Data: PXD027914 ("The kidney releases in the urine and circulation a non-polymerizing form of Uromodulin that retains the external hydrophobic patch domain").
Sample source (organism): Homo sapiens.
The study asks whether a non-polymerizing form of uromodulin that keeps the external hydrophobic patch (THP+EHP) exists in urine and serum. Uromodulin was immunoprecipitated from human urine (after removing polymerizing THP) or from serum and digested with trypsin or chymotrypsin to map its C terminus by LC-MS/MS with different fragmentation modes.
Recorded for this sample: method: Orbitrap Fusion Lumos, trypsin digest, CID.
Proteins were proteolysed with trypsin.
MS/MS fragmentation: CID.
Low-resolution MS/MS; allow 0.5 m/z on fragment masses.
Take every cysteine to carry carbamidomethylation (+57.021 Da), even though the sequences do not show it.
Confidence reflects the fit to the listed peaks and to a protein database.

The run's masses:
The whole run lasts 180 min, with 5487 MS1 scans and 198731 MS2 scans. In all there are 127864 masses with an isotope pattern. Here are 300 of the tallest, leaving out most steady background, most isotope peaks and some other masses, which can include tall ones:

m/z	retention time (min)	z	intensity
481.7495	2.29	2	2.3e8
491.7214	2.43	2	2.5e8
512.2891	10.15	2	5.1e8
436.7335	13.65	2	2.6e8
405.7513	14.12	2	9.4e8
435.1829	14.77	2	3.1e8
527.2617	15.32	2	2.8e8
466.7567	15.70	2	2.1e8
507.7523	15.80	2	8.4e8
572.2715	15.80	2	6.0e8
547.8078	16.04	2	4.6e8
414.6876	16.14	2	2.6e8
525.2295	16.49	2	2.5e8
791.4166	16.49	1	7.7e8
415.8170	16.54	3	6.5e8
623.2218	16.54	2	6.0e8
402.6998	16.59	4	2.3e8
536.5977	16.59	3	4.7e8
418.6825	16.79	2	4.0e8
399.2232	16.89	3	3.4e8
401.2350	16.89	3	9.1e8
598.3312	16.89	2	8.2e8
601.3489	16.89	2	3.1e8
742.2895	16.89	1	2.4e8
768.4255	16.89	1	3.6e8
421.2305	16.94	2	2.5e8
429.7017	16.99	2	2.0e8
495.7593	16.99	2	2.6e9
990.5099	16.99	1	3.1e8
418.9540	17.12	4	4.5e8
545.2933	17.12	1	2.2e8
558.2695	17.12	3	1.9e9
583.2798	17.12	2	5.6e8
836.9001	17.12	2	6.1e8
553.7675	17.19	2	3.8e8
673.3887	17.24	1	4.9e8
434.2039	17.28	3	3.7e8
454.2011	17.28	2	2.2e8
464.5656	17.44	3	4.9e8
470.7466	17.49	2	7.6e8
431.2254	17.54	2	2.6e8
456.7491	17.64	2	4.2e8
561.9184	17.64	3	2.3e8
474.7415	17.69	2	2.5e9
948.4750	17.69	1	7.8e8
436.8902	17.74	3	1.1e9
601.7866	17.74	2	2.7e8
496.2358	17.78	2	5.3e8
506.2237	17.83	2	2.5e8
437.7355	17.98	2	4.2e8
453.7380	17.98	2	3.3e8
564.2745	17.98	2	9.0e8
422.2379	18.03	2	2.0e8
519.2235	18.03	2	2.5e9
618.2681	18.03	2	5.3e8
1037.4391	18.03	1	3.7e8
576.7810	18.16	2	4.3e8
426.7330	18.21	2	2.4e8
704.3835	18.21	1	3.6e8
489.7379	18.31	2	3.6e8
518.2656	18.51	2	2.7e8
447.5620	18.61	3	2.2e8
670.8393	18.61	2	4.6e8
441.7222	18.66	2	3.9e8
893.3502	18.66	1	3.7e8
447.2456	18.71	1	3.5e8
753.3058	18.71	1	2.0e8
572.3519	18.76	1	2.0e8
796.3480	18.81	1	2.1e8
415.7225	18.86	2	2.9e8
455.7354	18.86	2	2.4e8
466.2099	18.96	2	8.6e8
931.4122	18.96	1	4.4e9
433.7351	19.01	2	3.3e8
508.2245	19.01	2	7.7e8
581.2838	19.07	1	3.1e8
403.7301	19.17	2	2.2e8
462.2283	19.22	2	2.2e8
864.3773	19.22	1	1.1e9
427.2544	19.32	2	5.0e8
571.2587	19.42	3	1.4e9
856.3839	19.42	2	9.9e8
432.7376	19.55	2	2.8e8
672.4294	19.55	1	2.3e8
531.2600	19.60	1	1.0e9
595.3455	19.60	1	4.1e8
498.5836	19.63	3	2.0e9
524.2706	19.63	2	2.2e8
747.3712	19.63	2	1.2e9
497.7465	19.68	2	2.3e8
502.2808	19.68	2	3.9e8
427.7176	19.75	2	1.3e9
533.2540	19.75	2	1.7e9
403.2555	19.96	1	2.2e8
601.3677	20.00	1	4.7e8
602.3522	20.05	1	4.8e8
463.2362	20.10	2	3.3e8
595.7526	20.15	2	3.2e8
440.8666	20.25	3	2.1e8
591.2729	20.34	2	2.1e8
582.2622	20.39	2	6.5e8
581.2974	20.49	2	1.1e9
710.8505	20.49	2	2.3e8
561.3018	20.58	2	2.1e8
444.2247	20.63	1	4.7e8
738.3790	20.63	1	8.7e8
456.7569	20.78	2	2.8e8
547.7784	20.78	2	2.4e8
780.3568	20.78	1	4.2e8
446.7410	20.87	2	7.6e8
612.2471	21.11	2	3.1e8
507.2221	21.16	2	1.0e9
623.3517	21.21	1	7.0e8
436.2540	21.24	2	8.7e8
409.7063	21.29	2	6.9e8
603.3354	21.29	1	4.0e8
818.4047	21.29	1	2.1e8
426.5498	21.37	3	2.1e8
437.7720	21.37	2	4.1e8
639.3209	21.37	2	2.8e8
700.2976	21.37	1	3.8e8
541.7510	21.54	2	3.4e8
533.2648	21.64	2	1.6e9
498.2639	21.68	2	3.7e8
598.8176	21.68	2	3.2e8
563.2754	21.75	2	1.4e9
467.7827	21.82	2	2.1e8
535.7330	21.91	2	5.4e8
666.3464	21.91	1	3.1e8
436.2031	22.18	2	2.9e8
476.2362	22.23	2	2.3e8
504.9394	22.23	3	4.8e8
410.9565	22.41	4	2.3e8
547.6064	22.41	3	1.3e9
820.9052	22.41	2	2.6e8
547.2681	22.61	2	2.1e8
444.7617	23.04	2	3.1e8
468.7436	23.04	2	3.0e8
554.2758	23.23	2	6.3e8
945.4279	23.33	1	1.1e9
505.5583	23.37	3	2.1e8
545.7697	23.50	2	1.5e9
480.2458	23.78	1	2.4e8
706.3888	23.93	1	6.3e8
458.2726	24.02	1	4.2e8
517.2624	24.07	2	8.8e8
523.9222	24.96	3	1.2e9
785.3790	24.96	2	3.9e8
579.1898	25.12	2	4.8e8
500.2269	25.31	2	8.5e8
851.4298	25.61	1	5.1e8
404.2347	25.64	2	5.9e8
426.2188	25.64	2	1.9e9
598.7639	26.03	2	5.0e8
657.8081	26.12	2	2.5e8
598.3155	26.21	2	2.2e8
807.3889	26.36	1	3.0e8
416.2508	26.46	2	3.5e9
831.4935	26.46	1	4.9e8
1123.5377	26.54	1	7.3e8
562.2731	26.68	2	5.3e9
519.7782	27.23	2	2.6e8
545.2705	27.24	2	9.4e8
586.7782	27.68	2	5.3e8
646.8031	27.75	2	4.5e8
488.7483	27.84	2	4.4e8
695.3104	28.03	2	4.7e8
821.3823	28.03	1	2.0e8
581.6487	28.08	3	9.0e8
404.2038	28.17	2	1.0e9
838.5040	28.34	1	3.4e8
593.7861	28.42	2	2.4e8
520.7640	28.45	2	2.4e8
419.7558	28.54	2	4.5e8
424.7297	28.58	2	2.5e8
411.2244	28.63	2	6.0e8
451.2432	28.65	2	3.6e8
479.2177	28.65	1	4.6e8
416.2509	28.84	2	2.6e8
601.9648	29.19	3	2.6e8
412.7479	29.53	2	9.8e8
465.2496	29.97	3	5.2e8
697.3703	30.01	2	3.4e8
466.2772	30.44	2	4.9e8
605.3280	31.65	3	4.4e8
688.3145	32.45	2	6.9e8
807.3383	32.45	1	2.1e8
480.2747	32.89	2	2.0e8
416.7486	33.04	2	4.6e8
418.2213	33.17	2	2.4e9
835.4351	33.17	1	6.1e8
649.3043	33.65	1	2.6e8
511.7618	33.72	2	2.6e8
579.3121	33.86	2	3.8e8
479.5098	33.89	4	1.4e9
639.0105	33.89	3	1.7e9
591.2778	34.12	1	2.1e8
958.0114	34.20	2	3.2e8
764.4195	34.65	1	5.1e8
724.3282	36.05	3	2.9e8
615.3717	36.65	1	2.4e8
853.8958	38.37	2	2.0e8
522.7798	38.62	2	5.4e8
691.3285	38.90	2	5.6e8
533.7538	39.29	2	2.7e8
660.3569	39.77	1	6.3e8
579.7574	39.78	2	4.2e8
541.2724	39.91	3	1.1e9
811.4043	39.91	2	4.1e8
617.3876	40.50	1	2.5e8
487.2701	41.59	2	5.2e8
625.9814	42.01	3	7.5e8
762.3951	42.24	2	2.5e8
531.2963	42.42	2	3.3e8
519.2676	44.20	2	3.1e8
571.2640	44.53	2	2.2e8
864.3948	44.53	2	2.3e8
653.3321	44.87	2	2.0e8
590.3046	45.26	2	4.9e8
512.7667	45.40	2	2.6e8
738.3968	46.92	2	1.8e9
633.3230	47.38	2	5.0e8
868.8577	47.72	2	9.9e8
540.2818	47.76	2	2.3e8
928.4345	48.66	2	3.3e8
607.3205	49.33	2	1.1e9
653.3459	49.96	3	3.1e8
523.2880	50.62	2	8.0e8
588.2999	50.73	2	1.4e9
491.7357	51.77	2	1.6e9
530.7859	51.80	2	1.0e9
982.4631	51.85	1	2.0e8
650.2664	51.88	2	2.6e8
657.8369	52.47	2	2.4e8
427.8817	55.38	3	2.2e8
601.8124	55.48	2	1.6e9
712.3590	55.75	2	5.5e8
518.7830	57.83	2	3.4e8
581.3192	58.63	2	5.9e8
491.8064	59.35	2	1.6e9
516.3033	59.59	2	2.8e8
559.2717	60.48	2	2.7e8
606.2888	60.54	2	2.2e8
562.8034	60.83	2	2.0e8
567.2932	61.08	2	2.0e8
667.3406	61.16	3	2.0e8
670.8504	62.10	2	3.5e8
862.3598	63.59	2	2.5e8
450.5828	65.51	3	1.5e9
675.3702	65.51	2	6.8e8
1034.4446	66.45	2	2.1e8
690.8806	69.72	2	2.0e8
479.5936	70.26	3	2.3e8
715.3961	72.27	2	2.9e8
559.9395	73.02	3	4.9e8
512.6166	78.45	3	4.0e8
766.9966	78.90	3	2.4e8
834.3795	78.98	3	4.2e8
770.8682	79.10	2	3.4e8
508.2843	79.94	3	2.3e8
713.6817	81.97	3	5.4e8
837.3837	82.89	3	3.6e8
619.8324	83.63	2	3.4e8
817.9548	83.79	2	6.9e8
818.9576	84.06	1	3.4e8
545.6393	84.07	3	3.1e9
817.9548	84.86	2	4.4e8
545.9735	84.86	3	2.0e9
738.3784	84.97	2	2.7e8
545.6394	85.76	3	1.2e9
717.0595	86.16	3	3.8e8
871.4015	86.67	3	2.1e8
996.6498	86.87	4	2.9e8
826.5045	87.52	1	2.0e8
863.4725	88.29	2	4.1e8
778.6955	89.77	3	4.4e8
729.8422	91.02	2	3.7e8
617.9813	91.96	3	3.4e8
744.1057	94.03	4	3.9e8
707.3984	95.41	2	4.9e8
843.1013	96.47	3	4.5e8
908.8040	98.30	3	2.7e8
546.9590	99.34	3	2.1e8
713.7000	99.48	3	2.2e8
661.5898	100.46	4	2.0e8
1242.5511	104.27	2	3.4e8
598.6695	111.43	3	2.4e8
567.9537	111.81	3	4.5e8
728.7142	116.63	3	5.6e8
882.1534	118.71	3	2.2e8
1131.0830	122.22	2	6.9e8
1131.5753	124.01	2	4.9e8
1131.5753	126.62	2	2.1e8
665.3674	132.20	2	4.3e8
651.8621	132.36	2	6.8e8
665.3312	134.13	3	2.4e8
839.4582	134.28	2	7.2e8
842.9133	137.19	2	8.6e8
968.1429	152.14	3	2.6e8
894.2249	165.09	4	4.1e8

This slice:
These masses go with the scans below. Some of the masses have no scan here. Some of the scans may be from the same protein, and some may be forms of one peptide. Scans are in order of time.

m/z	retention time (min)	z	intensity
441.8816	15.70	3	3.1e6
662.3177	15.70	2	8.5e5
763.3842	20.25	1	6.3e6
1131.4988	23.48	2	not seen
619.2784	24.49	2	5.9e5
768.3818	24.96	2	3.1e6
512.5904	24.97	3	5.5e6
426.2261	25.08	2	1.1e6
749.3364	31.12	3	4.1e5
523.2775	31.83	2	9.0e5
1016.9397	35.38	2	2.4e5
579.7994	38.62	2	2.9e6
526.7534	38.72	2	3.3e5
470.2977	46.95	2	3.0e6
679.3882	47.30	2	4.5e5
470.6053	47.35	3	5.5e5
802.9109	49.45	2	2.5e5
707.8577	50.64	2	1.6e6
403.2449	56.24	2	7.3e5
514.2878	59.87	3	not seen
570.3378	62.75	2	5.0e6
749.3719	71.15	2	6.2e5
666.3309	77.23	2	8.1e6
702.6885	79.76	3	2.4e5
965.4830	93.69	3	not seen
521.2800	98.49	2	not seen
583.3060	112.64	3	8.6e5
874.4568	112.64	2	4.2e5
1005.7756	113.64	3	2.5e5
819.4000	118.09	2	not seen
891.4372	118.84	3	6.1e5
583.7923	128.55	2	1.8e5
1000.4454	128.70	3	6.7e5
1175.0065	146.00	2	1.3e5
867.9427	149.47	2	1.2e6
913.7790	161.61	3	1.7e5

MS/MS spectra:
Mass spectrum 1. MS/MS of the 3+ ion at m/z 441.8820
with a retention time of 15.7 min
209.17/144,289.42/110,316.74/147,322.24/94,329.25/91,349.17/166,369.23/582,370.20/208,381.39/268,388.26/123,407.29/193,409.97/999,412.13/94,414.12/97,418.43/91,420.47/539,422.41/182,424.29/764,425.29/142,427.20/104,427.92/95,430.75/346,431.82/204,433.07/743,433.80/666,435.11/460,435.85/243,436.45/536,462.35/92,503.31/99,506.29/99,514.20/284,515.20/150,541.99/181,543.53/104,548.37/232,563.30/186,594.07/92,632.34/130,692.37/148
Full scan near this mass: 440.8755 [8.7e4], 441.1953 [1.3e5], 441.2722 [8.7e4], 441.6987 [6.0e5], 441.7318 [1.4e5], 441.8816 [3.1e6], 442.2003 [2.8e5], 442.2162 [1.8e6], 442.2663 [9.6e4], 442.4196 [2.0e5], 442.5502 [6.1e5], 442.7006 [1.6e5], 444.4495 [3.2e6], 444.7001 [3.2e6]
Peak assignments:
- 349.17: y3
- 462.35: y4
- 563.30: y5
- 692.37: y6
- 594.07: y10^2+
- 503.31: b4
- 632.34: b5
- 316.74: b5^2+
- 381.39: b6^2+
- 209.17: a2
Top candidate: HVEHEETLSSR
Certainty: 0.99
Protein: Glypican-3 (GPC3, P51654)

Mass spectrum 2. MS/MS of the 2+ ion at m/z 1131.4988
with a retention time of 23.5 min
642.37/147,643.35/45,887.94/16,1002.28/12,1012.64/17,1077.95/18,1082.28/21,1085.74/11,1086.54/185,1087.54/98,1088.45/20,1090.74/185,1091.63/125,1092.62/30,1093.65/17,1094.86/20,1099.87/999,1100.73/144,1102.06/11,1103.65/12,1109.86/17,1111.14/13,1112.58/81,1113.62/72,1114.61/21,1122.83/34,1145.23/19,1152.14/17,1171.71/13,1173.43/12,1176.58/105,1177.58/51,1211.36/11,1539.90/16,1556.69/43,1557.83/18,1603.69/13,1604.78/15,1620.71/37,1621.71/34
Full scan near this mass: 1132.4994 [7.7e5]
Peak assignments:
- 1176.58: y10
- 1620.71: y14
- 642.37: b6
- 1086.54: b10
- 643.35: b6 isotope
- 1087.54: b10 isotope
- 1177.58: y10 isotope
- 1621.71: y14 isotope
Top candidate: RGVITDQNSDGYCQTGTM[+15.9949]SR
Certainty: 0.60
Protein: Desmoplakin (DSP, P15924), if the peptide is right

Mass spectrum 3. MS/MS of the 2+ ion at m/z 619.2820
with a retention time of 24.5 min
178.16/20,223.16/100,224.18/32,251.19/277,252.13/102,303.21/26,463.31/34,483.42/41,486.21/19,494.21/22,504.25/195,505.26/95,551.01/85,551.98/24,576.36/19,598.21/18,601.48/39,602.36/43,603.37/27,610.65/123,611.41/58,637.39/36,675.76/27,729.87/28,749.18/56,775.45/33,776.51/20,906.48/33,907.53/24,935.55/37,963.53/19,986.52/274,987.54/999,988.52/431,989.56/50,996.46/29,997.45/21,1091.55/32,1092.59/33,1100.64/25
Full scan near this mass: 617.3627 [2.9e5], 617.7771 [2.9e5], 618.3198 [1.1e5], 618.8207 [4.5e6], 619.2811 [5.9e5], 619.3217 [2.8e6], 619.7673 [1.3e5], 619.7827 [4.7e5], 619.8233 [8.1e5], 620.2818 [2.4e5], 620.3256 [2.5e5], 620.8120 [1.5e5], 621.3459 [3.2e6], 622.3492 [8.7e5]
Peak assignments:
- 463.31: y4
- 996.46: y9
- 775.45: b7
- 906.48: b8
- 963.53: b9
- 1091.55: b10
- 935.55: a9
- 610.65: precursor-H2O^2+
- 776.51: b7 isotope
- 907.53: b8 isotope
- 997.45: y9 isotope
Top candidate: LKEGDTMMGQQ
Certainty: 0.75
Protein: Prostaglandin reductase 1 (PTGR1, Q14914), if the peptide is right

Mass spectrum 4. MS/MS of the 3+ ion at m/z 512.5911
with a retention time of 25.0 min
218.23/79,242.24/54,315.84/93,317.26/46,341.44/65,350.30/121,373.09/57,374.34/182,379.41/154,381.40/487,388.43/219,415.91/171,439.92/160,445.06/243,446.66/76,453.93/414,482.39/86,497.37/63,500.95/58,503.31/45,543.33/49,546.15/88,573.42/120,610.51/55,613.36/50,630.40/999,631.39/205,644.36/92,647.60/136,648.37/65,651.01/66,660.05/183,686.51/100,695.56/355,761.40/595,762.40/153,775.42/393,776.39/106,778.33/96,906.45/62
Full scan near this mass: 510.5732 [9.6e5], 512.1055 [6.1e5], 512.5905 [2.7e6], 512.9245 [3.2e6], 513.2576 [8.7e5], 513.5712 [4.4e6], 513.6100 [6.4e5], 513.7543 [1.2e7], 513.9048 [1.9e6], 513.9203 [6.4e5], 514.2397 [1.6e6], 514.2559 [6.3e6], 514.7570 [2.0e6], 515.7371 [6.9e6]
Peak assignments:
- 218.23: y2
- 317.26: y3
- 573.42: y5
- 630.40: y6
- 315.84: y6^2+
- 761.40: y7
- 381.40: y7^2+
- 446.66: y8^2+
- 497.37: y9^2+
- 242.24: b2
- 543.33: b5
- 644.36: b6
- 775.42: b7
- 388.43: b7^2+
- 906.45: b8
- 453.93: b8^2+
- 482.39: b9^2+
- 610.51: b11^2+
- 660.05: b12^2+
- 695.56: b13^2+
- 613.36: y6-NH3
- 379.41: b7-H2O^2+
- 651.01: b12-H2O^2+
- 686.51: b13-H2O^2+
- 631.39: y6 isotope
- 762.40: y7 isotope
- 776.39: b7 isotope
Top candidate: LKEGDTMMGQQVAK
Certainty: 0.99
Protein: Prostaglandin reductase 1 (PTGR1, Q14914)

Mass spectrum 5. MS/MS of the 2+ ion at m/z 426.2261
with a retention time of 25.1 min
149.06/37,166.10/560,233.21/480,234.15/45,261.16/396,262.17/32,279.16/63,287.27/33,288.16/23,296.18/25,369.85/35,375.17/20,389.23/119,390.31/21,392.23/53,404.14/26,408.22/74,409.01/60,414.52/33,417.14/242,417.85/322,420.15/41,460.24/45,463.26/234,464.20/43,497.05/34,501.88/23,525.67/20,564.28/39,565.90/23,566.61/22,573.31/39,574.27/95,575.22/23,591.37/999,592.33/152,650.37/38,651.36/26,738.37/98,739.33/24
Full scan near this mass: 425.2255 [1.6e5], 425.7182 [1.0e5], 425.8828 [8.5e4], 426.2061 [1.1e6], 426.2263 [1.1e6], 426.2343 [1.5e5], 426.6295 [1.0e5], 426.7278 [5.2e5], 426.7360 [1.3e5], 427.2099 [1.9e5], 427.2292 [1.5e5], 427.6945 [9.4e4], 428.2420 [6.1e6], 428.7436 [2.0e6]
Peak assignments:
- 392.23: y3
- 463.26: y4
- 591.37: y5
- 738.37: y6
- 389.23: b3
- 460.24: b4
- 375.17: y3-NH3
- 233.21: a2
- 261.16: y2 or b2
- 574.27: b5-NH3 or y5-NH3
- 417.14: precursor-H2O^2+
- 390.31: b3 isotope
- 464.20: y4 isotope
- 592.33: y5 isotope
- 739.33: y6 isotope
Top candidate: LFQAMNK
Certainty: 0.99
Protein: Desmoplakin (DSP, P15924)

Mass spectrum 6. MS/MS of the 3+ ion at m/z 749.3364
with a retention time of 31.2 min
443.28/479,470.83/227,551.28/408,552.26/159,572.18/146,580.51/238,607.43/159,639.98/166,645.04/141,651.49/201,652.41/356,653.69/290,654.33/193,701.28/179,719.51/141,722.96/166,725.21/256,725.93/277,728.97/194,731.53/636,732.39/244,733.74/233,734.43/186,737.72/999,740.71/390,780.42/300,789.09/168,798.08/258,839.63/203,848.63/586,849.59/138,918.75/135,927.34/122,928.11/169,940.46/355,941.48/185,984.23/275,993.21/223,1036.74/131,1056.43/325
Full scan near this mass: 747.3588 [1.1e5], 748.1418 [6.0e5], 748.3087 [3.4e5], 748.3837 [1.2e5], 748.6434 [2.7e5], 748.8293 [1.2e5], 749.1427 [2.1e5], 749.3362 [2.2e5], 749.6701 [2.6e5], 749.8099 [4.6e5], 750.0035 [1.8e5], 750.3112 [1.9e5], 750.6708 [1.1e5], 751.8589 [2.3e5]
Peak assignments:
- 551.28: y5
- 652.41: y6
- 780.42: y7
- 940.46: y8
- 470.83: y8^2+
- 733.74: b13^2+
- 798.08: b14^2+
- 848.63: b15^2+
- 927.34: b17^2+
- 993.21: b18^2+
- 645.04: b12-H2O^2+
- 789.09: b14-H2O^2+
- 839.63: b15-H2O^2+
- 1036.74: b19^2+ or y19-H2O^2+
- 552.26: y5 isotope
- 941.48: y8 isotope
Top candidate: RGVITDQNSDGYCQTGTMSR
Certainty: 0.90
Protein: Desmoplakin (DSP, P15924)

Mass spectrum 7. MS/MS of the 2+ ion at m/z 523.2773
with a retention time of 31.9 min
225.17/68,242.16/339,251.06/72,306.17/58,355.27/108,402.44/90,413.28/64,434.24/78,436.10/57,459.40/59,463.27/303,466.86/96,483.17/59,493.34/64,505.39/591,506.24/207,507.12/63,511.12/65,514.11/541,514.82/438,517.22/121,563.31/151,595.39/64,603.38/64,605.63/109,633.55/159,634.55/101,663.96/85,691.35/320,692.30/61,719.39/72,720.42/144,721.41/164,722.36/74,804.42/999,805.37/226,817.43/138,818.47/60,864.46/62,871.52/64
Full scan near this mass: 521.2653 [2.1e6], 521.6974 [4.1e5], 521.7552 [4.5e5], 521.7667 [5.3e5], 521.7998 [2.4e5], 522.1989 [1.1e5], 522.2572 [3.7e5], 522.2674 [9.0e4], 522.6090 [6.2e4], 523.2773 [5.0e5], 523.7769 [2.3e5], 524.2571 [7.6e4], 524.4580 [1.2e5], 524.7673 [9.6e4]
Peak assignments:
- 306.17: y2
- 434.24: y3
- 563.31: y4
- 691.35: y5
- 804.42: y6
- 466.86: y7^2+
- 242.16: b2
- 355.27: b3
- 483.17: b4
- 871.52: b7
- 225.17: b2-NH3
- 595.39: b5-NH3
- 514.11: precursor-H2O^2+
- 692.30: y5 isotope
- 805.37: y6 isotope
Top candidate: LQLQEQMR
Certainty: 0.99
Protein: Desmoplakin (DSP, P15924)

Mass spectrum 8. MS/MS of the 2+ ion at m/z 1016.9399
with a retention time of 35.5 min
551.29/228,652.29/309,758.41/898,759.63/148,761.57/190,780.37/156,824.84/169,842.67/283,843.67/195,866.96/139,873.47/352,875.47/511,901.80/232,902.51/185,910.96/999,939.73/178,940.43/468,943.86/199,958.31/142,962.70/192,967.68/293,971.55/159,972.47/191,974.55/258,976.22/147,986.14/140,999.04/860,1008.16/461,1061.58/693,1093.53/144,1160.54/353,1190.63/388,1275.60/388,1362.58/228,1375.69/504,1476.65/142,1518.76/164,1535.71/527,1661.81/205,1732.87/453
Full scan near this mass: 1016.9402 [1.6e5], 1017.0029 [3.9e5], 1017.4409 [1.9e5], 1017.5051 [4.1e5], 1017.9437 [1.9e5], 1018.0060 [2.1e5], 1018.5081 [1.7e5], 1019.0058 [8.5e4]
Relative to scan 6, the neutral mass is about 213.12 Da lighter. Recurring here: that scan's y5, y6, y7 and y8.
Peak assignments:
- 551.29: y5
- 652.29: y6
- 780.37: y7
- 940.43: y8
- 1160.54: y10
- 1275.60: y11
- 1362.58: y12
- 1476.65: y13
- 910.96: y16^2+
- 967.68: y17^2+
- 758.41: b7
- 873.47: b8
- 1093.53: b10
- 1008.16: precursor-H2O^2+
Top candidate: VITDQNSDGYCQTGTMSR
Certainty: 0.99
Protein: Desmoplakin (DSP, P15924)

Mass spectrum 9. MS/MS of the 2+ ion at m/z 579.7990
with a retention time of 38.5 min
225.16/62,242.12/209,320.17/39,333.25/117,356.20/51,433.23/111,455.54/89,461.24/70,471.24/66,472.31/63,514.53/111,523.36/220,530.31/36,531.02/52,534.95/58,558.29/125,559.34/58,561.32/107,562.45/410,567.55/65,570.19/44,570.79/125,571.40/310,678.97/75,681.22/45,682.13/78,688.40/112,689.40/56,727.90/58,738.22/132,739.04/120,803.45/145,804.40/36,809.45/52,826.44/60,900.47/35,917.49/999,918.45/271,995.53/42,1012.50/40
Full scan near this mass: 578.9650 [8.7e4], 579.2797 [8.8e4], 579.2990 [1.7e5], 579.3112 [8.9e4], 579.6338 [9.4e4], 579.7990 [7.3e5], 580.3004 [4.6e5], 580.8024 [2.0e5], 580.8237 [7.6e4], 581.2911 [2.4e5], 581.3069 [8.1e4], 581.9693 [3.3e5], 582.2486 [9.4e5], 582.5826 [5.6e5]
Peak assignments:
- 333.25: y2
- 461.24: y3
- 688.40: y5
- 803.45: y6
- 917.49: y7
- 523.36: y8^2+
- 242.12: b2
- 356.20: b3
- 471.24: b4
- 826.44: b7
- 1012.50: b8
- 558.29: y4-NH3
- 900.47: y7-NH3
- 225.16: b2-NH3
- 809.45: b7-NH3
- 995.53: b8-NH3
- 570.79: precursor-H2O^2+
- 559.34: y4-NH3 isotope
- 689.40: y5 isotope
- 804.40: y6 isotope
- 918.45: y7 isotope
Top candidate: IQNDLNQWK
Certainty: 0.99
Protein: Desmoplakin (DSP, P15924)

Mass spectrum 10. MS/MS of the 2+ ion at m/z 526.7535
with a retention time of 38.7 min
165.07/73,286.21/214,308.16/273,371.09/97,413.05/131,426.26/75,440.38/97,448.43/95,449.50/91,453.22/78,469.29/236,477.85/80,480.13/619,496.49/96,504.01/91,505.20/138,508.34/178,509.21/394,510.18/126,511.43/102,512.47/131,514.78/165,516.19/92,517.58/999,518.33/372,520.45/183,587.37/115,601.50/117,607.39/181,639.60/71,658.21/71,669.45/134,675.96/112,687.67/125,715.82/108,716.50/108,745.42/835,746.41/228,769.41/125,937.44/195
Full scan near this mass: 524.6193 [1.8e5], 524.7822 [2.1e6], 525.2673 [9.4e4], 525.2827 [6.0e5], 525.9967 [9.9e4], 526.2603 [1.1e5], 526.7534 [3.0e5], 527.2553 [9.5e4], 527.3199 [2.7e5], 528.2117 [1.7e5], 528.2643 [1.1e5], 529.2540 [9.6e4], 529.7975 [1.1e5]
Peak assignments:
- 440.38: y4
- 587.37: y5
- 745.42: y7
- 453.22: y8^2+
- 308.16: b2
- 769.41: b6
- 937.44: b8
- 469.29: b8^2+
- 517.58: precursor-H2O^2+
- 746.41: y7 isotope
Top candidate: FCGTFRPAP
Certainty: 0.99
Protein: Procollagen C-endopeptidase enhancer 1 (PCOLCE, Q15113)

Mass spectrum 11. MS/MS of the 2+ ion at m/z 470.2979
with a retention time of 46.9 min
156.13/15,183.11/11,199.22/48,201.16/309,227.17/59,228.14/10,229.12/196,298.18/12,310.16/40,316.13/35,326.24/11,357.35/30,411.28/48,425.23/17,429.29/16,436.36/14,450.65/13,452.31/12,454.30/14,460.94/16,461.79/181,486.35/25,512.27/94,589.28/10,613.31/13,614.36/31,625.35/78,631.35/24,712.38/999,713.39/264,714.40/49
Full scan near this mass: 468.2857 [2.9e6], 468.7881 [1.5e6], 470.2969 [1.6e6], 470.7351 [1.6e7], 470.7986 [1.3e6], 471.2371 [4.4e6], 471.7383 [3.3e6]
Peak assignments:
- 486.35: y4
- 614.36: y5
- 713.39: y6
- 357.35: y6^2+
- 227.17: b2
- 454.30: b4
- 199.22: a2
- 714.40: y6 isotope
Top candidate: LIVQPELK
Certainty: 0.60
Protein: Desmoplakin (DSP, P15924), if the peptide is right

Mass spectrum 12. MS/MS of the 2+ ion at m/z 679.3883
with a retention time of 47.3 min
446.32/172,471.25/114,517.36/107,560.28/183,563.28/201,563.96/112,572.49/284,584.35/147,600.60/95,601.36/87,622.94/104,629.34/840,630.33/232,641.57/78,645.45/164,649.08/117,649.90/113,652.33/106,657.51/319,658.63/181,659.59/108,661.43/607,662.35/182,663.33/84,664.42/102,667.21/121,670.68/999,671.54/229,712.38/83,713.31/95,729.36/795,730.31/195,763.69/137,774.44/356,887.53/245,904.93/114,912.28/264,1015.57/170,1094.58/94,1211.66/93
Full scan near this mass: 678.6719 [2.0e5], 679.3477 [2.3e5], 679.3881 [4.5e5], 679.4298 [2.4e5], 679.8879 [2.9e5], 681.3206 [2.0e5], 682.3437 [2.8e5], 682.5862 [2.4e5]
Peak assignments:
- 446.32: y4
- 517.36: y5
- 645.45: y6
- 774.44: y7
- 887.53: y8
- 1015.57: y9
- 572.49: y10^2+
- 622.94: y11^2+
- 471.25: b4
- 584.35: b5
- 713.31: b6
- 1211.66: b11
- 1094.58: b10-H2O
- 670.68: precursor-H2O^2+
Top candidate: LTQQLEQASIVK
Certainty: 0.99
Protein: Desmoplakin (DSP, P15924)

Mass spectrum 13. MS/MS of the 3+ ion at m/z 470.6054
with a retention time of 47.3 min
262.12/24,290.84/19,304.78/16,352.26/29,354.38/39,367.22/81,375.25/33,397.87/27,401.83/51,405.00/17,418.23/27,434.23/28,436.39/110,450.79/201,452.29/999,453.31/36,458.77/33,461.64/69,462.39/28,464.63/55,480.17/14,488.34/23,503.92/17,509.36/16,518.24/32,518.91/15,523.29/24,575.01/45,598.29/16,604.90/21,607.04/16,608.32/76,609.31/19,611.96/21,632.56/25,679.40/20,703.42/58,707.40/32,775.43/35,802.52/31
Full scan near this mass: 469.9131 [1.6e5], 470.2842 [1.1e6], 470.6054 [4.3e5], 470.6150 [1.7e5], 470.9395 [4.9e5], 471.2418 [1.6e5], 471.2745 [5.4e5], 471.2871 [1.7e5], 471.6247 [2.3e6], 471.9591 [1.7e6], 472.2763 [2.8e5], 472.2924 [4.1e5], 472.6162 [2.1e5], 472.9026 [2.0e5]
Peak assignments:
- 262.12: y2
- 375.25: y3
- 488.34: y4
- 703.42: y6
- 352.26: y6^2+
- 802.52: y7
- 401.83: y7^2+
- 450.79: y8^2+
- 608.32: b6
- 707.40: b7
- 354.38: b7^2+
- 397.87: b8^2+
- 575.01: b11^2+
- 609.31: b6 isotope
Top candidate: KGPEPVVSQIIDK
Certainty: 0.99
Protein: Glypican-3 (GPC3, P51654)

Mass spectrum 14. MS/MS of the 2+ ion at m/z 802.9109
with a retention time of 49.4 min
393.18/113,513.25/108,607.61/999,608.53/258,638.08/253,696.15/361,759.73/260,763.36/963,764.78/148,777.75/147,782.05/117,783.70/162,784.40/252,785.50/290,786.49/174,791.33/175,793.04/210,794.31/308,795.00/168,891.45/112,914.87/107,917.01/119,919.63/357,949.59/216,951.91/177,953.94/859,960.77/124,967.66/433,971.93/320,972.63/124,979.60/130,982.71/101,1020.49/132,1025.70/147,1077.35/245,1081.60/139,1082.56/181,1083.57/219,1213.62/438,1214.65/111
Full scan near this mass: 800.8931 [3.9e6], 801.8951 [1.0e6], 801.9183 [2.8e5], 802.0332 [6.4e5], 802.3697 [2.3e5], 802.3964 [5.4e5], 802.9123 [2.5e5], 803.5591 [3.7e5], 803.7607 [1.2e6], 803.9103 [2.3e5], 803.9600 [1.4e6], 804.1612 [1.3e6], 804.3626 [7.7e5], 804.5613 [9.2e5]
Peak assignments:
- 513.25: y4
- 763.36: y6
- 891.45: y7
- 1020.49: y8
- 696.15: y12^2+
- 979.60: b9
- 794.31: precursor-H2O^2+
Top candidate: VDLASVEQHINSHR
Certainty: 0.90
Protein: Desmoplakin (DSP, P15924)

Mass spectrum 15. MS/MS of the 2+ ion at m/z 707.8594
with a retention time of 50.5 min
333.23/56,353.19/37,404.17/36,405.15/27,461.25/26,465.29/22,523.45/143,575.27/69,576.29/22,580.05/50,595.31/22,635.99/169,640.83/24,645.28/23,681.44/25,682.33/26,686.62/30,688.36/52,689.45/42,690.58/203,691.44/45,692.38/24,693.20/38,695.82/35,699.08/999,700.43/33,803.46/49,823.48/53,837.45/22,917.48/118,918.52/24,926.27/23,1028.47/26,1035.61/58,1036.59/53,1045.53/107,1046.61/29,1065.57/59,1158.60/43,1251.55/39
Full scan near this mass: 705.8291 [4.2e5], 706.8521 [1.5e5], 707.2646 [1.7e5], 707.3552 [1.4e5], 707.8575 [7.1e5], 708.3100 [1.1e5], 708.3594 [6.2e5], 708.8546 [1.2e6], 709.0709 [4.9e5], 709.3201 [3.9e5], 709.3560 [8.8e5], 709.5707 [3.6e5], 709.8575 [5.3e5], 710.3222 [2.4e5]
Compared with scan 9, this peptide measures about 256.12 Da heavier. Shared peaks include scan 9's y2, y3, y5, y6, y7 and y8^2+.
Peak assignments:
- 333.23: y2
- 461.25: y3
- 575.27: y4
- 688.36: y5
- 803.46: y6
- 917.48: y7
- 1045.53: y8
- 523.45: y8^2+
- 1158.60: y9
- 1028.47: y8-NH3
- 353.19: b3-NH3
- 595.31: b5-NH3
- 823.48: b7-NH3
- 1065.57: b9-NH3
- 1251.55: b10-NH3
- 699.08: precursor-H2O^2+
- 576.29: y4 isotope
- 918.52: y7 isotope
- 1046.61: y8 isotope
Top candidate: QQIQNDLNQWK
Certainty: 0.99
Protein: Desmoplakin (DSP, P15924)

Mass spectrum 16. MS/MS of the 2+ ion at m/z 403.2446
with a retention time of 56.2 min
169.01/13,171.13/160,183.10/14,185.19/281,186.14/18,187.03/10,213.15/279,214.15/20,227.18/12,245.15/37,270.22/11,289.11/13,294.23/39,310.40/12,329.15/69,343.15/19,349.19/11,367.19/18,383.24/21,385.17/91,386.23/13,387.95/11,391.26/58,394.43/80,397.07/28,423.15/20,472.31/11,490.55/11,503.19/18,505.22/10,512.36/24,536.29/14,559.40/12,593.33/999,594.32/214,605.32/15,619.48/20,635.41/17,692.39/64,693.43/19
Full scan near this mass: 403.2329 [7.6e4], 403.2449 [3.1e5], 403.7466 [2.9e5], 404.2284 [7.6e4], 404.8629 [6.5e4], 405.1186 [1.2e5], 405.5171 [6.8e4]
Peak assignments:
- 294.23: y2
- 423.15: y3
- 593.33: y5
- 692.39: y6
- 213.15: b2
- 383.24: b4
- 512.36: b5
- 185.19: a2
- 394.43: precursor-H2O^2+
- 594.32: y5 isotope
- 693.43: y6 isotope
Top candidate: LVGIEFK
Certainty: 0.99
Protein: Desmoplakin (DSP, P15924)

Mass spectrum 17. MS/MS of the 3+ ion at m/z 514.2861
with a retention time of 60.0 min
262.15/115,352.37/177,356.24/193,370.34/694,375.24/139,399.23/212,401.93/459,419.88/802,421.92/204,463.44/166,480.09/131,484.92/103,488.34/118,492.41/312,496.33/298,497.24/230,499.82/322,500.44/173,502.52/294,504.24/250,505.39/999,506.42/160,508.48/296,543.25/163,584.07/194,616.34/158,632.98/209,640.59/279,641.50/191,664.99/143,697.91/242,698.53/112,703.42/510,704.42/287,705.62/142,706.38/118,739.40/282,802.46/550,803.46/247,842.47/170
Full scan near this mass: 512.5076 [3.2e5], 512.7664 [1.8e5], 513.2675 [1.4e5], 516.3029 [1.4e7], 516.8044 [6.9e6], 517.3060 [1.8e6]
Compared with scan 13, this peptide measures about 131.04 Da heavier. Shared peaks include that scan's y2, y3, y4, y6, y6^2+, y7 and y7^2+. Moved by the same mass, divided by the ion's charge: that scan's b6 to 739.40 (b7 here), b7^2+ to 419.88 (b8^2+ here), b8^2+ to 463.44 (b9^2+ here), b11^2+ to 640.59 (b12^2+ here).
Peak assignments:
- 262.15: y2
- 375.24: y3
- 488.34: y4
- 616.34: y5
- 703.42: y6
- 352.37: y6^2+
- 802.46: y7
- 401.93: y7^2+
- 499.82: y9^2+
- 543.25: b5
- 739.40: b7
- 370.34: b7^2+
- 419.88: b8^2+
- 463.44: b9^2+
- 584.07: b11^2+
- 640.59: b12^2+
- 697.91: b13^2+
- 508.48: precursor-H2O^3+
- 704.42: y6 isotope
- 803.46: y7 isotope
Top candidate: MKGPEPVVSQIIDK
Certainty: 0.99
Protein: Glypican-3 (GPC3, P51654)

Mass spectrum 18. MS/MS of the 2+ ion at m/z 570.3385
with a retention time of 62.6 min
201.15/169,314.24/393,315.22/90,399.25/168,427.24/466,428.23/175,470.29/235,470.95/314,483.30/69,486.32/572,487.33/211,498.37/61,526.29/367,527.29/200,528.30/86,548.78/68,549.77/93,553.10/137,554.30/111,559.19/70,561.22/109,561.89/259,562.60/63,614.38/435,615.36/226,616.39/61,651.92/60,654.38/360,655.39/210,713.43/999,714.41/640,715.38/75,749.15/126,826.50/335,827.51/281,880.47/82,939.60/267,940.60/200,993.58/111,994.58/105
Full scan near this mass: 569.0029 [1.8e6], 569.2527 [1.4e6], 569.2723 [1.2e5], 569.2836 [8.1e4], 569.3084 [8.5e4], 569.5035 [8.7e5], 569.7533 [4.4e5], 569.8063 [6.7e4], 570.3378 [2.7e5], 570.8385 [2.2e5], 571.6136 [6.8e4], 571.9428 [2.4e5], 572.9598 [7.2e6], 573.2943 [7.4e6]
Peak assignments:
- 486.32: y4
- 614.38: y5
- 713.43: y6
- 826.50: y7
- 939.60: y8
- 470.29: y8^2+
- 201.15: b2
- 314.24: b3
- 427.24: b4
- 526.29: b5
- 654.38: b6
- 880.47: b8
- 993.58: b9
- 399.25: a4
- 498.37: a5
- 561.22: precursor-H2O^2+
- 428.23: b4 isotope
- 487.33: y4 isotope
- 615.36: y5 isotope
- 940.60: y8 isotope
Top candidate: AELIVQPELK
Certainty: 0.99
Protein: Desmoplakin (DSP, P15924)

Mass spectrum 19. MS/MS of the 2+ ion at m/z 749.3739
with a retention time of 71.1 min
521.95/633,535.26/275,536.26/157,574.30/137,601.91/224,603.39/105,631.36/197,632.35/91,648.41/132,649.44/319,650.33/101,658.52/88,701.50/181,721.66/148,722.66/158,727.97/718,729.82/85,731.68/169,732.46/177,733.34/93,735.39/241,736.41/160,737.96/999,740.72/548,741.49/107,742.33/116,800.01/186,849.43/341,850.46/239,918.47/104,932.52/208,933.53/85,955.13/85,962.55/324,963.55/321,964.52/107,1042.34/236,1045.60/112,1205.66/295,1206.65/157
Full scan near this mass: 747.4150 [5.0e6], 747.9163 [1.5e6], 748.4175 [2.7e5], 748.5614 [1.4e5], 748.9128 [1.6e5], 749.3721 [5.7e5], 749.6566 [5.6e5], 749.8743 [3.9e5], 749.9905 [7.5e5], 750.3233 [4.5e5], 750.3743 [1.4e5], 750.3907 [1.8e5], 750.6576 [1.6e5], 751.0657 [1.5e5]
Peak assignments:
- 535.26: y4
- 648.41: y5
- 735.39: y6
- 849.43: y7
- 962.55: y8
- 536.26: b5
- 631.36: b6-H2O or y5-NH3
- 649.44: b6 or y11^2+
- 740.72: precursor-H2O^2+
Top candidate: VTDGYLNSLCTVR
Certainty: 0.90
Protein: Desmoplakin (DSP, P15924)

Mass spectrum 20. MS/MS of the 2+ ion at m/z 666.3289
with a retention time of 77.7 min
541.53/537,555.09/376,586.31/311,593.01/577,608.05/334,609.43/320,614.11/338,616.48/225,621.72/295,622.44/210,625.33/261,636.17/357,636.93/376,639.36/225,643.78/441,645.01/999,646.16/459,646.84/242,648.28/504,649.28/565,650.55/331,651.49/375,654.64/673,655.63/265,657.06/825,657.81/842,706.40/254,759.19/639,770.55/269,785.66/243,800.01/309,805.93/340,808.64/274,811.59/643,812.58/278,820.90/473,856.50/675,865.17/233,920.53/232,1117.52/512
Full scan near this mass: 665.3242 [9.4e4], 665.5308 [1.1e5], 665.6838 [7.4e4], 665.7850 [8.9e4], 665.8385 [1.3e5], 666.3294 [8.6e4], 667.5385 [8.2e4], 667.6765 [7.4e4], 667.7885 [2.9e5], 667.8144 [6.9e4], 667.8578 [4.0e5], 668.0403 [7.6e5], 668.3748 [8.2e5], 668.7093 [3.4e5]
Peak assignments:
- 1117.52: y9
- 625.33: b6-H2O
- 657.06: precursor-H2O^2+
Top candidate: TIADLELHYQE
Certainty: 0.25
Protein: Desmoplakin (DSP, P15924), if the peptide is right

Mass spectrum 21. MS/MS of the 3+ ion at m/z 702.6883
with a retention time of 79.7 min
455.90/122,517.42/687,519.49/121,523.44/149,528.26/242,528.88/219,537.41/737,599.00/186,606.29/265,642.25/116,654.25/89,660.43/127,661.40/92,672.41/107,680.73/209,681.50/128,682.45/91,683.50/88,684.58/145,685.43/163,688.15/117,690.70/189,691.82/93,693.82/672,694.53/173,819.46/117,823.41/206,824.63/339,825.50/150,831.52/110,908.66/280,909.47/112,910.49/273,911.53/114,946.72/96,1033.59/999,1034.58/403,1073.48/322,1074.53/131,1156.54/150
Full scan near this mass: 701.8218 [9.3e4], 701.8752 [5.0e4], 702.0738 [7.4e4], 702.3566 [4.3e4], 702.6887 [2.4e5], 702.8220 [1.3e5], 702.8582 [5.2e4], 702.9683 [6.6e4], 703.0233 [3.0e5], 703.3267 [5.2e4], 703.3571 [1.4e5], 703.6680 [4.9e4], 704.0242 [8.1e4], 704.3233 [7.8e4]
Peak assignments:
- 660.43: y6
- 823.41: y7
- 1033.59: y9
- 517.42: y9^2+
- 599.00: y10^2+
- 910.49: b8
- 455.90: b8^2+
- 1073.48: b9
- 537.41: b9^2+
- 642.25: b11^2+
- 528.26: b9-H2O^2+ or y5-NH3
- 911.53: b8 isotope
- 1034.58: y9 isotope
- 1074.53: b9 isotope
Top candidate: IHSQTSQQYPLYDLDLGK
Certainty: 0.90
Protein: Desmoplakin (DSP, P15924)

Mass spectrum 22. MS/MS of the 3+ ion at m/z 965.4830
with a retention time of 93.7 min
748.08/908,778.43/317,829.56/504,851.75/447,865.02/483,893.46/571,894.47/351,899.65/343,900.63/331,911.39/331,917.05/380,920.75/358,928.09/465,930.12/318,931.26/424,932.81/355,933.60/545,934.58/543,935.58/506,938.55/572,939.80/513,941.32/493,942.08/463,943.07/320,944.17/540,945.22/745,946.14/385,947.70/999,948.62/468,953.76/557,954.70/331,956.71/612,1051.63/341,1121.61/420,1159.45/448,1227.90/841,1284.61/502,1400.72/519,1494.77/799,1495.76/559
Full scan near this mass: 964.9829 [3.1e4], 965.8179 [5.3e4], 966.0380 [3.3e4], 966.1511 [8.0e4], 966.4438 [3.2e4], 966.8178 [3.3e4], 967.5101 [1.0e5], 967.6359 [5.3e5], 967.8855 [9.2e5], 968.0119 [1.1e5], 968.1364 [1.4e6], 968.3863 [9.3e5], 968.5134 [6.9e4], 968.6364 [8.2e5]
Peak assignments:
- 778.43: y7
- 1121.61: y10
- 1284.61: y11
- 1494.77: y13
- 748.08: y13^2+
- 829.56: y14^2+
- 1051.63: y18^2+
- 1159.45: y20^2+
- 1227.90: y21^2+
- 1400.72: b12
- 945.22: b16^2+
- 893.46: y8 or y15^2+
- 1495.76: y13 isotope
Top candidate: AQQIHSQTSQQYPLYDLDLGKFGEK
Certainty: 0.90
Protein: Desmoplakin (DSP, P15924)

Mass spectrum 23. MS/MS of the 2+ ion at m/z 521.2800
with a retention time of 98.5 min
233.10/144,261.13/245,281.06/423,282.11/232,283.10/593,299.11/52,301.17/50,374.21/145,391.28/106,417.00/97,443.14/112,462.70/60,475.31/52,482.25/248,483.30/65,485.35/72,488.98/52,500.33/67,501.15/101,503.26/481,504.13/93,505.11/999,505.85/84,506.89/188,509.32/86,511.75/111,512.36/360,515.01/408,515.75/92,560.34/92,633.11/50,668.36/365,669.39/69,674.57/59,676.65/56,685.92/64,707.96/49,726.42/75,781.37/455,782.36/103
Peak assignments:
- 482.25: y4
- 668.36: y5
- 781.37: y6
- 391.28: y6^2+
- 261.13: b2
- 374.21: b3
- 560.34: b4
- 301.17: y3-H2O
- 233.10: a2
- 512.36: precursor-H2O^2+
- 483.30: y4 isotope
- 669.39: y5 isotope
- 782.36: y6 isotope
Top candidate: FLLWYSGR
Certainty: 0.55
Protein: Procollagen C-endopeptidase enhancer 1 (PCOLCE, Q15113), if the peptide is right

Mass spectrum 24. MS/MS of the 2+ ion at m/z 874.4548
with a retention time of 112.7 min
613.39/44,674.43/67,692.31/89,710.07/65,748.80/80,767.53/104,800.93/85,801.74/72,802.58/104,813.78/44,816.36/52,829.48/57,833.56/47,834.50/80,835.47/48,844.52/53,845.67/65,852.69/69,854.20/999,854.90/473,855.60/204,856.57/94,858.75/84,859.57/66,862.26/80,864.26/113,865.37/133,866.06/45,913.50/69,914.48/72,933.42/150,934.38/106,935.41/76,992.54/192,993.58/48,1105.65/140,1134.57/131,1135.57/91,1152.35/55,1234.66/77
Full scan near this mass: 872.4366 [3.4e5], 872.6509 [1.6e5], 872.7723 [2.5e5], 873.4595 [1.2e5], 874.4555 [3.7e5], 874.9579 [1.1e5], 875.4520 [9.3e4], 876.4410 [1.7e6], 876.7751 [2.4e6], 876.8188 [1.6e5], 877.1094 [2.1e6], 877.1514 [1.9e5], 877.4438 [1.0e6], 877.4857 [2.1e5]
Peak assignments:
- 692.31: y5
- 855.60: y6
- 992.54: y7
- 1105.65: y8
- 1234.66: y9
- 767.53: y12^2+
- 865.37: precursor-H2O^2+
- 856.57: y6 isotope
- 993.58: y7 isotope
Top candidate: TIADLELHYQEFIR
Certainty: 0.99
Protein: Desmoplakin (DSP, P15924)

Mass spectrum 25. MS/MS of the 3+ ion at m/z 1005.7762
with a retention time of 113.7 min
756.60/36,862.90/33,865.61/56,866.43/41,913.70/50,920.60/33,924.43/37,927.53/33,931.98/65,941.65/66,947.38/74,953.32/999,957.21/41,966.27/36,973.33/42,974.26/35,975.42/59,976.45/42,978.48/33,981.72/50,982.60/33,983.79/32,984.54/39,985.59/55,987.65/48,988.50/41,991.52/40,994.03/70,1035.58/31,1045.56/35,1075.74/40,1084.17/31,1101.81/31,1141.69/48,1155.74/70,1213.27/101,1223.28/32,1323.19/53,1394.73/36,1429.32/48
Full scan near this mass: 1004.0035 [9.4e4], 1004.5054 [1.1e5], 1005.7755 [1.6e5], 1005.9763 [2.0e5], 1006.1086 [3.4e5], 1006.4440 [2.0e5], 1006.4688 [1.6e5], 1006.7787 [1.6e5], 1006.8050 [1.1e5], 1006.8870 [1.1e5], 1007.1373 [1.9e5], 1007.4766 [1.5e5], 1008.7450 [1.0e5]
Peak assignments:
- 756.60: y14^2+
- 862.90: y16^2+
- 994.03: y18^2+
- 1075.74: y19^2+
- 1155.74: y20^2+
- 1213.27: y21^2+
- 1323.19: y23^2+
- 1429.32: y25^2+
- 953.32: y25^3+
Top candidate: ASPDGYDCYFDNVGGEFSNTVIGQM[+15.9949]KK
Certainty: 0.90
Protein: Prostaglandin reductase 1 (PTGR1, Q14914)

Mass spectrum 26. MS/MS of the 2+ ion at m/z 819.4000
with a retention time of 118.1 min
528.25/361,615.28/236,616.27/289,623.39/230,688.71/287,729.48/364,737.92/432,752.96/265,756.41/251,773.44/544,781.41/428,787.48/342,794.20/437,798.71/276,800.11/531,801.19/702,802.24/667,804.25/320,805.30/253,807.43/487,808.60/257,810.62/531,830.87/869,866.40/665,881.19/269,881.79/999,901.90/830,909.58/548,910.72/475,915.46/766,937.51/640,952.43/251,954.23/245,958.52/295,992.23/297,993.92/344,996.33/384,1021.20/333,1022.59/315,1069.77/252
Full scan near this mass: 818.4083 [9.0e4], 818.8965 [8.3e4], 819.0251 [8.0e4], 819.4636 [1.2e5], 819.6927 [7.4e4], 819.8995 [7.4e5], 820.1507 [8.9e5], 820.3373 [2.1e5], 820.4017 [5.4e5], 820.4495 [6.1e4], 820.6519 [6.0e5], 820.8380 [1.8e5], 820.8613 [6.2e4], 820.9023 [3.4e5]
Peak assignments:
- 623.39: y5
- 781.41: y7
- 909.58: y8
- 1022.59: y9
- 616.27: b5
- 729.48: b6
- 810.62: precursor-H2O^2+
Top candidate: NMEQLLQSASM[+15.9949]ELK
Certainty: 0.50
Protein: Glypican-3 (GPC3, P51654), if the peptide is right

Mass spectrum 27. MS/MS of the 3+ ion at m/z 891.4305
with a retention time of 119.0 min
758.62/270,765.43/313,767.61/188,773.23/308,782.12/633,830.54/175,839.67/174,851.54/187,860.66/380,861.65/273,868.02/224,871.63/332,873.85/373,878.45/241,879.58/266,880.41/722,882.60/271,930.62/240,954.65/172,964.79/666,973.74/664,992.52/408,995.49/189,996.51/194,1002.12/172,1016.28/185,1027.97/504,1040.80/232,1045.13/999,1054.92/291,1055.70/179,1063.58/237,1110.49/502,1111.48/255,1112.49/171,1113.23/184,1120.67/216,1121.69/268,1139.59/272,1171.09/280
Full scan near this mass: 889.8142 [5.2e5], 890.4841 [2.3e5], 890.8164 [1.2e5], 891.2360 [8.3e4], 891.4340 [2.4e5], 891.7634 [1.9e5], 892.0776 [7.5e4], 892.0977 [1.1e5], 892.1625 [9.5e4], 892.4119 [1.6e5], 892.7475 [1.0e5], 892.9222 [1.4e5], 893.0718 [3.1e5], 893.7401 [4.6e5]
Peak assignments:
- 765.43: y6
- 878.45: y7
- 992.52: y8
- 1121.69: y9
- 782.12: y13^2+
- 839.67: y14^2+
- 995.49: b9
- 1110.49: b10
- 954.65: b17^2+
- 1111.48: b10 isotope
Top candidate: PSDDTKGFFDPNTEENLTYLQLK
Certainty: 0.90
Protein: Desmoplakin (DSP, P15924)

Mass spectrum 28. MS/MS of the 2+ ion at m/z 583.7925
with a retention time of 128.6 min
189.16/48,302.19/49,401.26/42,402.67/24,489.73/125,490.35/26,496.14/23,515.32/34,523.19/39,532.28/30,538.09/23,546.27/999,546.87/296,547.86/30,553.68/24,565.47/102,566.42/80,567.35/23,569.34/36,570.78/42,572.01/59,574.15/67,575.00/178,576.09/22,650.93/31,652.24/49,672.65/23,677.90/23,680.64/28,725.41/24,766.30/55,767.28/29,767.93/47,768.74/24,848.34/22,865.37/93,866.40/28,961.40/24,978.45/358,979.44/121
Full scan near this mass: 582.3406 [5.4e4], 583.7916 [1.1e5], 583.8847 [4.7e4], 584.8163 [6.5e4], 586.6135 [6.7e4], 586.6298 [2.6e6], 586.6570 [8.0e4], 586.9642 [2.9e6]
Peak assignments:
- 189.16: y2
- 302.19: y3
- 401.26: y4
- 515.32: y5
- 523.19: b4
- 652.24: b5
- 766.30: b6
- 865.37: b7
- 978.45: b8
- 848.34: b7-NH3
- 961.40: b8-NH3
- 575.00: precursor-H2O^2+
- 767.28: b6 isotope
- 866.40: b7 isotope
- 979.44: b8 isotope
Top candidate: IYDMENVLLG
Certainty: 0.99
Protein: Glypican-3 (GPC3, P51654)

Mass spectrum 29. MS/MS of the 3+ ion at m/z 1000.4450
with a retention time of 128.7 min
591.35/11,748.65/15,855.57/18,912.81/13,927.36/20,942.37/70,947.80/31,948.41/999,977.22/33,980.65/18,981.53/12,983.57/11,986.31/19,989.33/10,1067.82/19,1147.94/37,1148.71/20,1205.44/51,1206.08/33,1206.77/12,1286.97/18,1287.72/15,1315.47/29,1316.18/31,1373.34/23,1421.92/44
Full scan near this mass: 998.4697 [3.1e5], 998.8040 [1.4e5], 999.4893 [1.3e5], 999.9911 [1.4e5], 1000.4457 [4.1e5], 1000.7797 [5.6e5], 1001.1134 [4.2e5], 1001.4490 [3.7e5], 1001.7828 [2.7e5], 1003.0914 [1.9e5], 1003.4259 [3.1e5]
Peak assignments:
- 1147.94: y20^2+
- 1315.47: y23^2+
Top candidate: ASPDGYDCYFDNVGGEFSNTVIGQMKK
Certainty: 0.90
Protein: Prostaglandin reductase 1 (PTGR1, Q14914)

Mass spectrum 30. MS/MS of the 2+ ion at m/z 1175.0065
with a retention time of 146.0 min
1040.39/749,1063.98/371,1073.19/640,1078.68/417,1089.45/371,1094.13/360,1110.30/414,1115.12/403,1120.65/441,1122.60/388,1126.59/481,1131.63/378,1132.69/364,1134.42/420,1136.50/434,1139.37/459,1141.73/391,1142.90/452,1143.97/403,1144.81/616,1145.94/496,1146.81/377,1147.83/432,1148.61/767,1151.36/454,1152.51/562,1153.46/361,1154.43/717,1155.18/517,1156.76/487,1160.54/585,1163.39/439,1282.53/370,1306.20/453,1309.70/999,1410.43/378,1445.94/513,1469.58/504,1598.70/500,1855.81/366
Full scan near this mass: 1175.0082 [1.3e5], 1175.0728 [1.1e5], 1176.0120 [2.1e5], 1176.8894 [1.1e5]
Peak assignments:
- 1040.39: y7
- 1282.53: y9
- 1410.43: y10
- 1309.70: b11
- 1469.58: b12
- 1598.70: b13
- 1855.81: b15
Top candidate: GLIDYETFKELCEQECEW
Certainty: 0.99
Protein: Desmoplakin (DSP, P15924)

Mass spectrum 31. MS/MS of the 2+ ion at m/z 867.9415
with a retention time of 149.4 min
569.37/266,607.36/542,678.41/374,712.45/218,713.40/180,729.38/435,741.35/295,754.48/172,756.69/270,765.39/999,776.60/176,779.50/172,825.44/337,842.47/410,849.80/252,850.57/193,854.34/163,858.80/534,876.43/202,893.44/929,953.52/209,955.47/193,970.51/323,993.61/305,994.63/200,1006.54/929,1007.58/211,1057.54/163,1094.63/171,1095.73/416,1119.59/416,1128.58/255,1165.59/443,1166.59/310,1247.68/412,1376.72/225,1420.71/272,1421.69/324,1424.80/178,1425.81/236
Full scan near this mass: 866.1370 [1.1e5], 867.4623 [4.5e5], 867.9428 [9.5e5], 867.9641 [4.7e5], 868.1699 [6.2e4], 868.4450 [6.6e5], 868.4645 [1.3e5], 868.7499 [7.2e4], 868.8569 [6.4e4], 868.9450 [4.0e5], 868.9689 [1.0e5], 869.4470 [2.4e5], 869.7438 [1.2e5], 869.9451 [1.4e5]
Peak assignments:
- 607.36: y5
- 678.41: y6
- 765.39: y7
- 893.44: y8
- 1006.54: y9
- 1119.59: y10
- 1247.68: y11
- 1376.72: y12
- 754.48: y13^2+
- 729.38: b6
- 842.47: b7
- 970.51: b8
- 1057.54: b9
- 1128.58: b10
- 876.43: y8-NH3
- 712.45: b6-NH3
- 825.44: b7-NH3
- 953.52: b8-NH3
- 858.80: precursor-H2O^2+
- 1007.58: y9 isotope
Top candidate: LNMEQLLQSASMELK
Certainty: 0.99
Protein: Glypican-3 (GPC3, P51654)

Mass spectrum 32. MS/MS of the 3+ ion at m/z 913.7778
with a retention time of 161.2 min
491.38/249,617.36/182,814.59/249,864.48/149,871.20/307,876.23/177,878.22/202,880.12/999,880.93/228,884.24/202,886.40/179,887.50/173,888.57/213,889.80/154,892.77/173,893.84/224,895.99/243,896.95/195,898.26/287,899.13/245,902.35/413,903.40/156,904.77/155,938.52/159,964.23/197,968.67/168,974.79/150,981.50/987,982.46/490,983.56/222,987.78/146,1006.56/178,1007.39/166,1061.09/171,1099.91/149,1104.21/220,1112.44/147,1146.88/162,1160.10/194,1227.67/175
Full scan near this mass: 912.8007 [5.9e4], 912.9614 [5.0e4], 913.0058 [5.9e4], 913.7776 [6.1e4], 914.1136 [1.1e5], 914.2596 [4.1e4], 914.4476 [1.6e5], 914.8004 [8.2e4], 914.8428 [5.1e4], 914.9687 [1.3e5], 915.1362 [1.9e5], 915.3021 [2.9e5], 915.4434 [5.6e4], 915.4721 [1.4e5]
Peak assignments:
- 981.50: y9
- 491.38: y9^2+
- 1112.44: y10
- 1104.21: y19^2+
- 876.23: y22^3+
- 938.52: b7
- 814.59: b13^2+
- 880.12: b14^2+
- 964.23: b16^2+
- 1146.88: b19^2+
- 871.20: b14-H2O^2+
- 982.46: y9 isotope
Top candidate: IQYKEYIIEGFENMPAAFM[+15.9949]GMLK
Certainty: 0.55
Alternative assignments: IQYKEYIIEGFENMPAAFMGM[+15.9949]LK - 0.35
Protein: Prostaglandin reductase 1 (PTGR1, Q14914)

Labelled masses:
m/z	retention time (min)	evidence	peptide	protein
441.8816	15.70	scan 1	HVEHEETLSSR	GPC3
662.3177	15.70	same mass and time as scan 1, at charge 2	HVEHEETLSSR	GPC3
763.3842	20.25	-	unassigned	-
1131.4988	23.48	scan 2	RGVITDQNSDGYCQTGTM[+15.9949]SR (uncertain)	DSP, if the peptide is right
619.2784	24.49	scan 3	LKEGDTMMGQQ (uncertain)	PTGR1, if the peptide is right
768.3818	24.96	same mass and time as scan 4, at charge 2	LKEGDTMMGQQVAK	PTGR1
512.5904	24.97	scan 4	LKEGDTMMGQQVAK	PTGR1
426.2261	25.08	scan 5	LFQAMNK	DSP
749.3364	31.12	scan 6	RGVITDQNSDGYCQTGTMSR	DSP
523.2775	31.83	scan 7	LQLQEQMR	DSP
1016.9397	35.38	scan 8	VITDQNSDGYCQTGTMSR	DSP
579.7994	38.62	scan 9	IQNDLNQWK	DSP
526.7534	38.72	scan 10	FCGTFRPAP	PCOLCE
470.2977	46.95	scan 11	LIVQPELK (uncertain)	DSP, if the peptide is right
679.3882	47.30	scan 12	LTQQLEQASIVK	DSP
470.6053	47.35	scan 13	KGPEPVVSQIIDK	GPC3
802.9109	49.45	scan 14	VDLASVEQHINSHR	DSP
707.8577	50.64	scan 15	QQIQNDLNQWK	DSP
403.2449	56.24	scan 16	LVGIEFK	DSP
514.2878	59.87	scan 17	MKGPEPVVSQIIDK	GPC3
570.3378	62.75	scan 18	AELIVQPELK	DSP
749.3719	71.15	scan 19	VTDGYLNSLCTVR	DSP
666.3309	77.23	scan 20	TIADLELHYQE (only a guess)	DSP, if the peptide is right
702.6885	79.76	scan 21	IHSQTSQQYPLYDLDLGK	DSP
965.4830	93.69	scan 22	AQQIHSQTSQQYPLYDLDLGKFGEK	DSP
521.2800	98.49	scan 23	FLLWYSGR (uncertain)	PCOLCE, if the peptide is right
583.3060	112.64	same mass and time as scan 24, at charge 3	TIADLELHYQEFIR	DSP
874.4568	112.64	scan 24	TIADLELHYQEFIR	DSP
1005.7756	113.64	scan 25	ASPDGYDCYFDNVGGEFSNTVIGQM[+15.9949]KK	PTGR1
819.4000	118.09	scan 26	NMEQLLQSASM[+15.9949]ELK (only a guess)	GPC3, if the peptide is right
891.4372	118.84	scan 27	PSDDTKGFFDPNTEENLTYLQLK	DSP
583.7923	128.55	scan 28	IYDMENVLLG	GPC3
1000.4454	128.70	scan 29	ASPDGYDCYFDNVGGEFSNTVIGQMKK	PTGR1
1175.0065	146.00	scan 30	GLIDYETFKELCEQECEW	DSP
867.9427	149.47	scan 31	LNMEQLLQSASMELK	GPC3
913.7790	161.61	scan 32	IQYKEYIIEGFENMPAAFM[+15.9949]GMLK (site uncertain)	PTGR1

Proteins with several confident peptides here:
- Scans 1, 13, 17, 28 and 31: 5 peptides of Glypican-3 (GPC3, P51654). These scans cover residues 87-101, 313-322, 377-387 and 452-465 of its 580 residues. Scan 26 may belong here too.
- Scans 4, 25, 29 and 32: 3 peptides of Prostaglandin reductase 1 (PTGR1, Q14914). These scans cover residues 57-70, 206-232 and 296-318 of its 329 residues. Scan 3 may belong here too.
- Scans 5, 6, 7, 8, 9, 12, 14, 15, 16, 18, 19, 21, 22, 24, 27 and 30: 16 peptides of Desmoplakin (DSP, P15924). These scans cover residues 45-64, 85-94, 143-150, 209-222, 579-592, 759-771, 835-859, 1615-1626, 1858-1868, 2320-2326, 2350-2356, 2408-2430 and 2486-2503 of its 2871 residues. Scans 2, 11 and 20 may belong here too.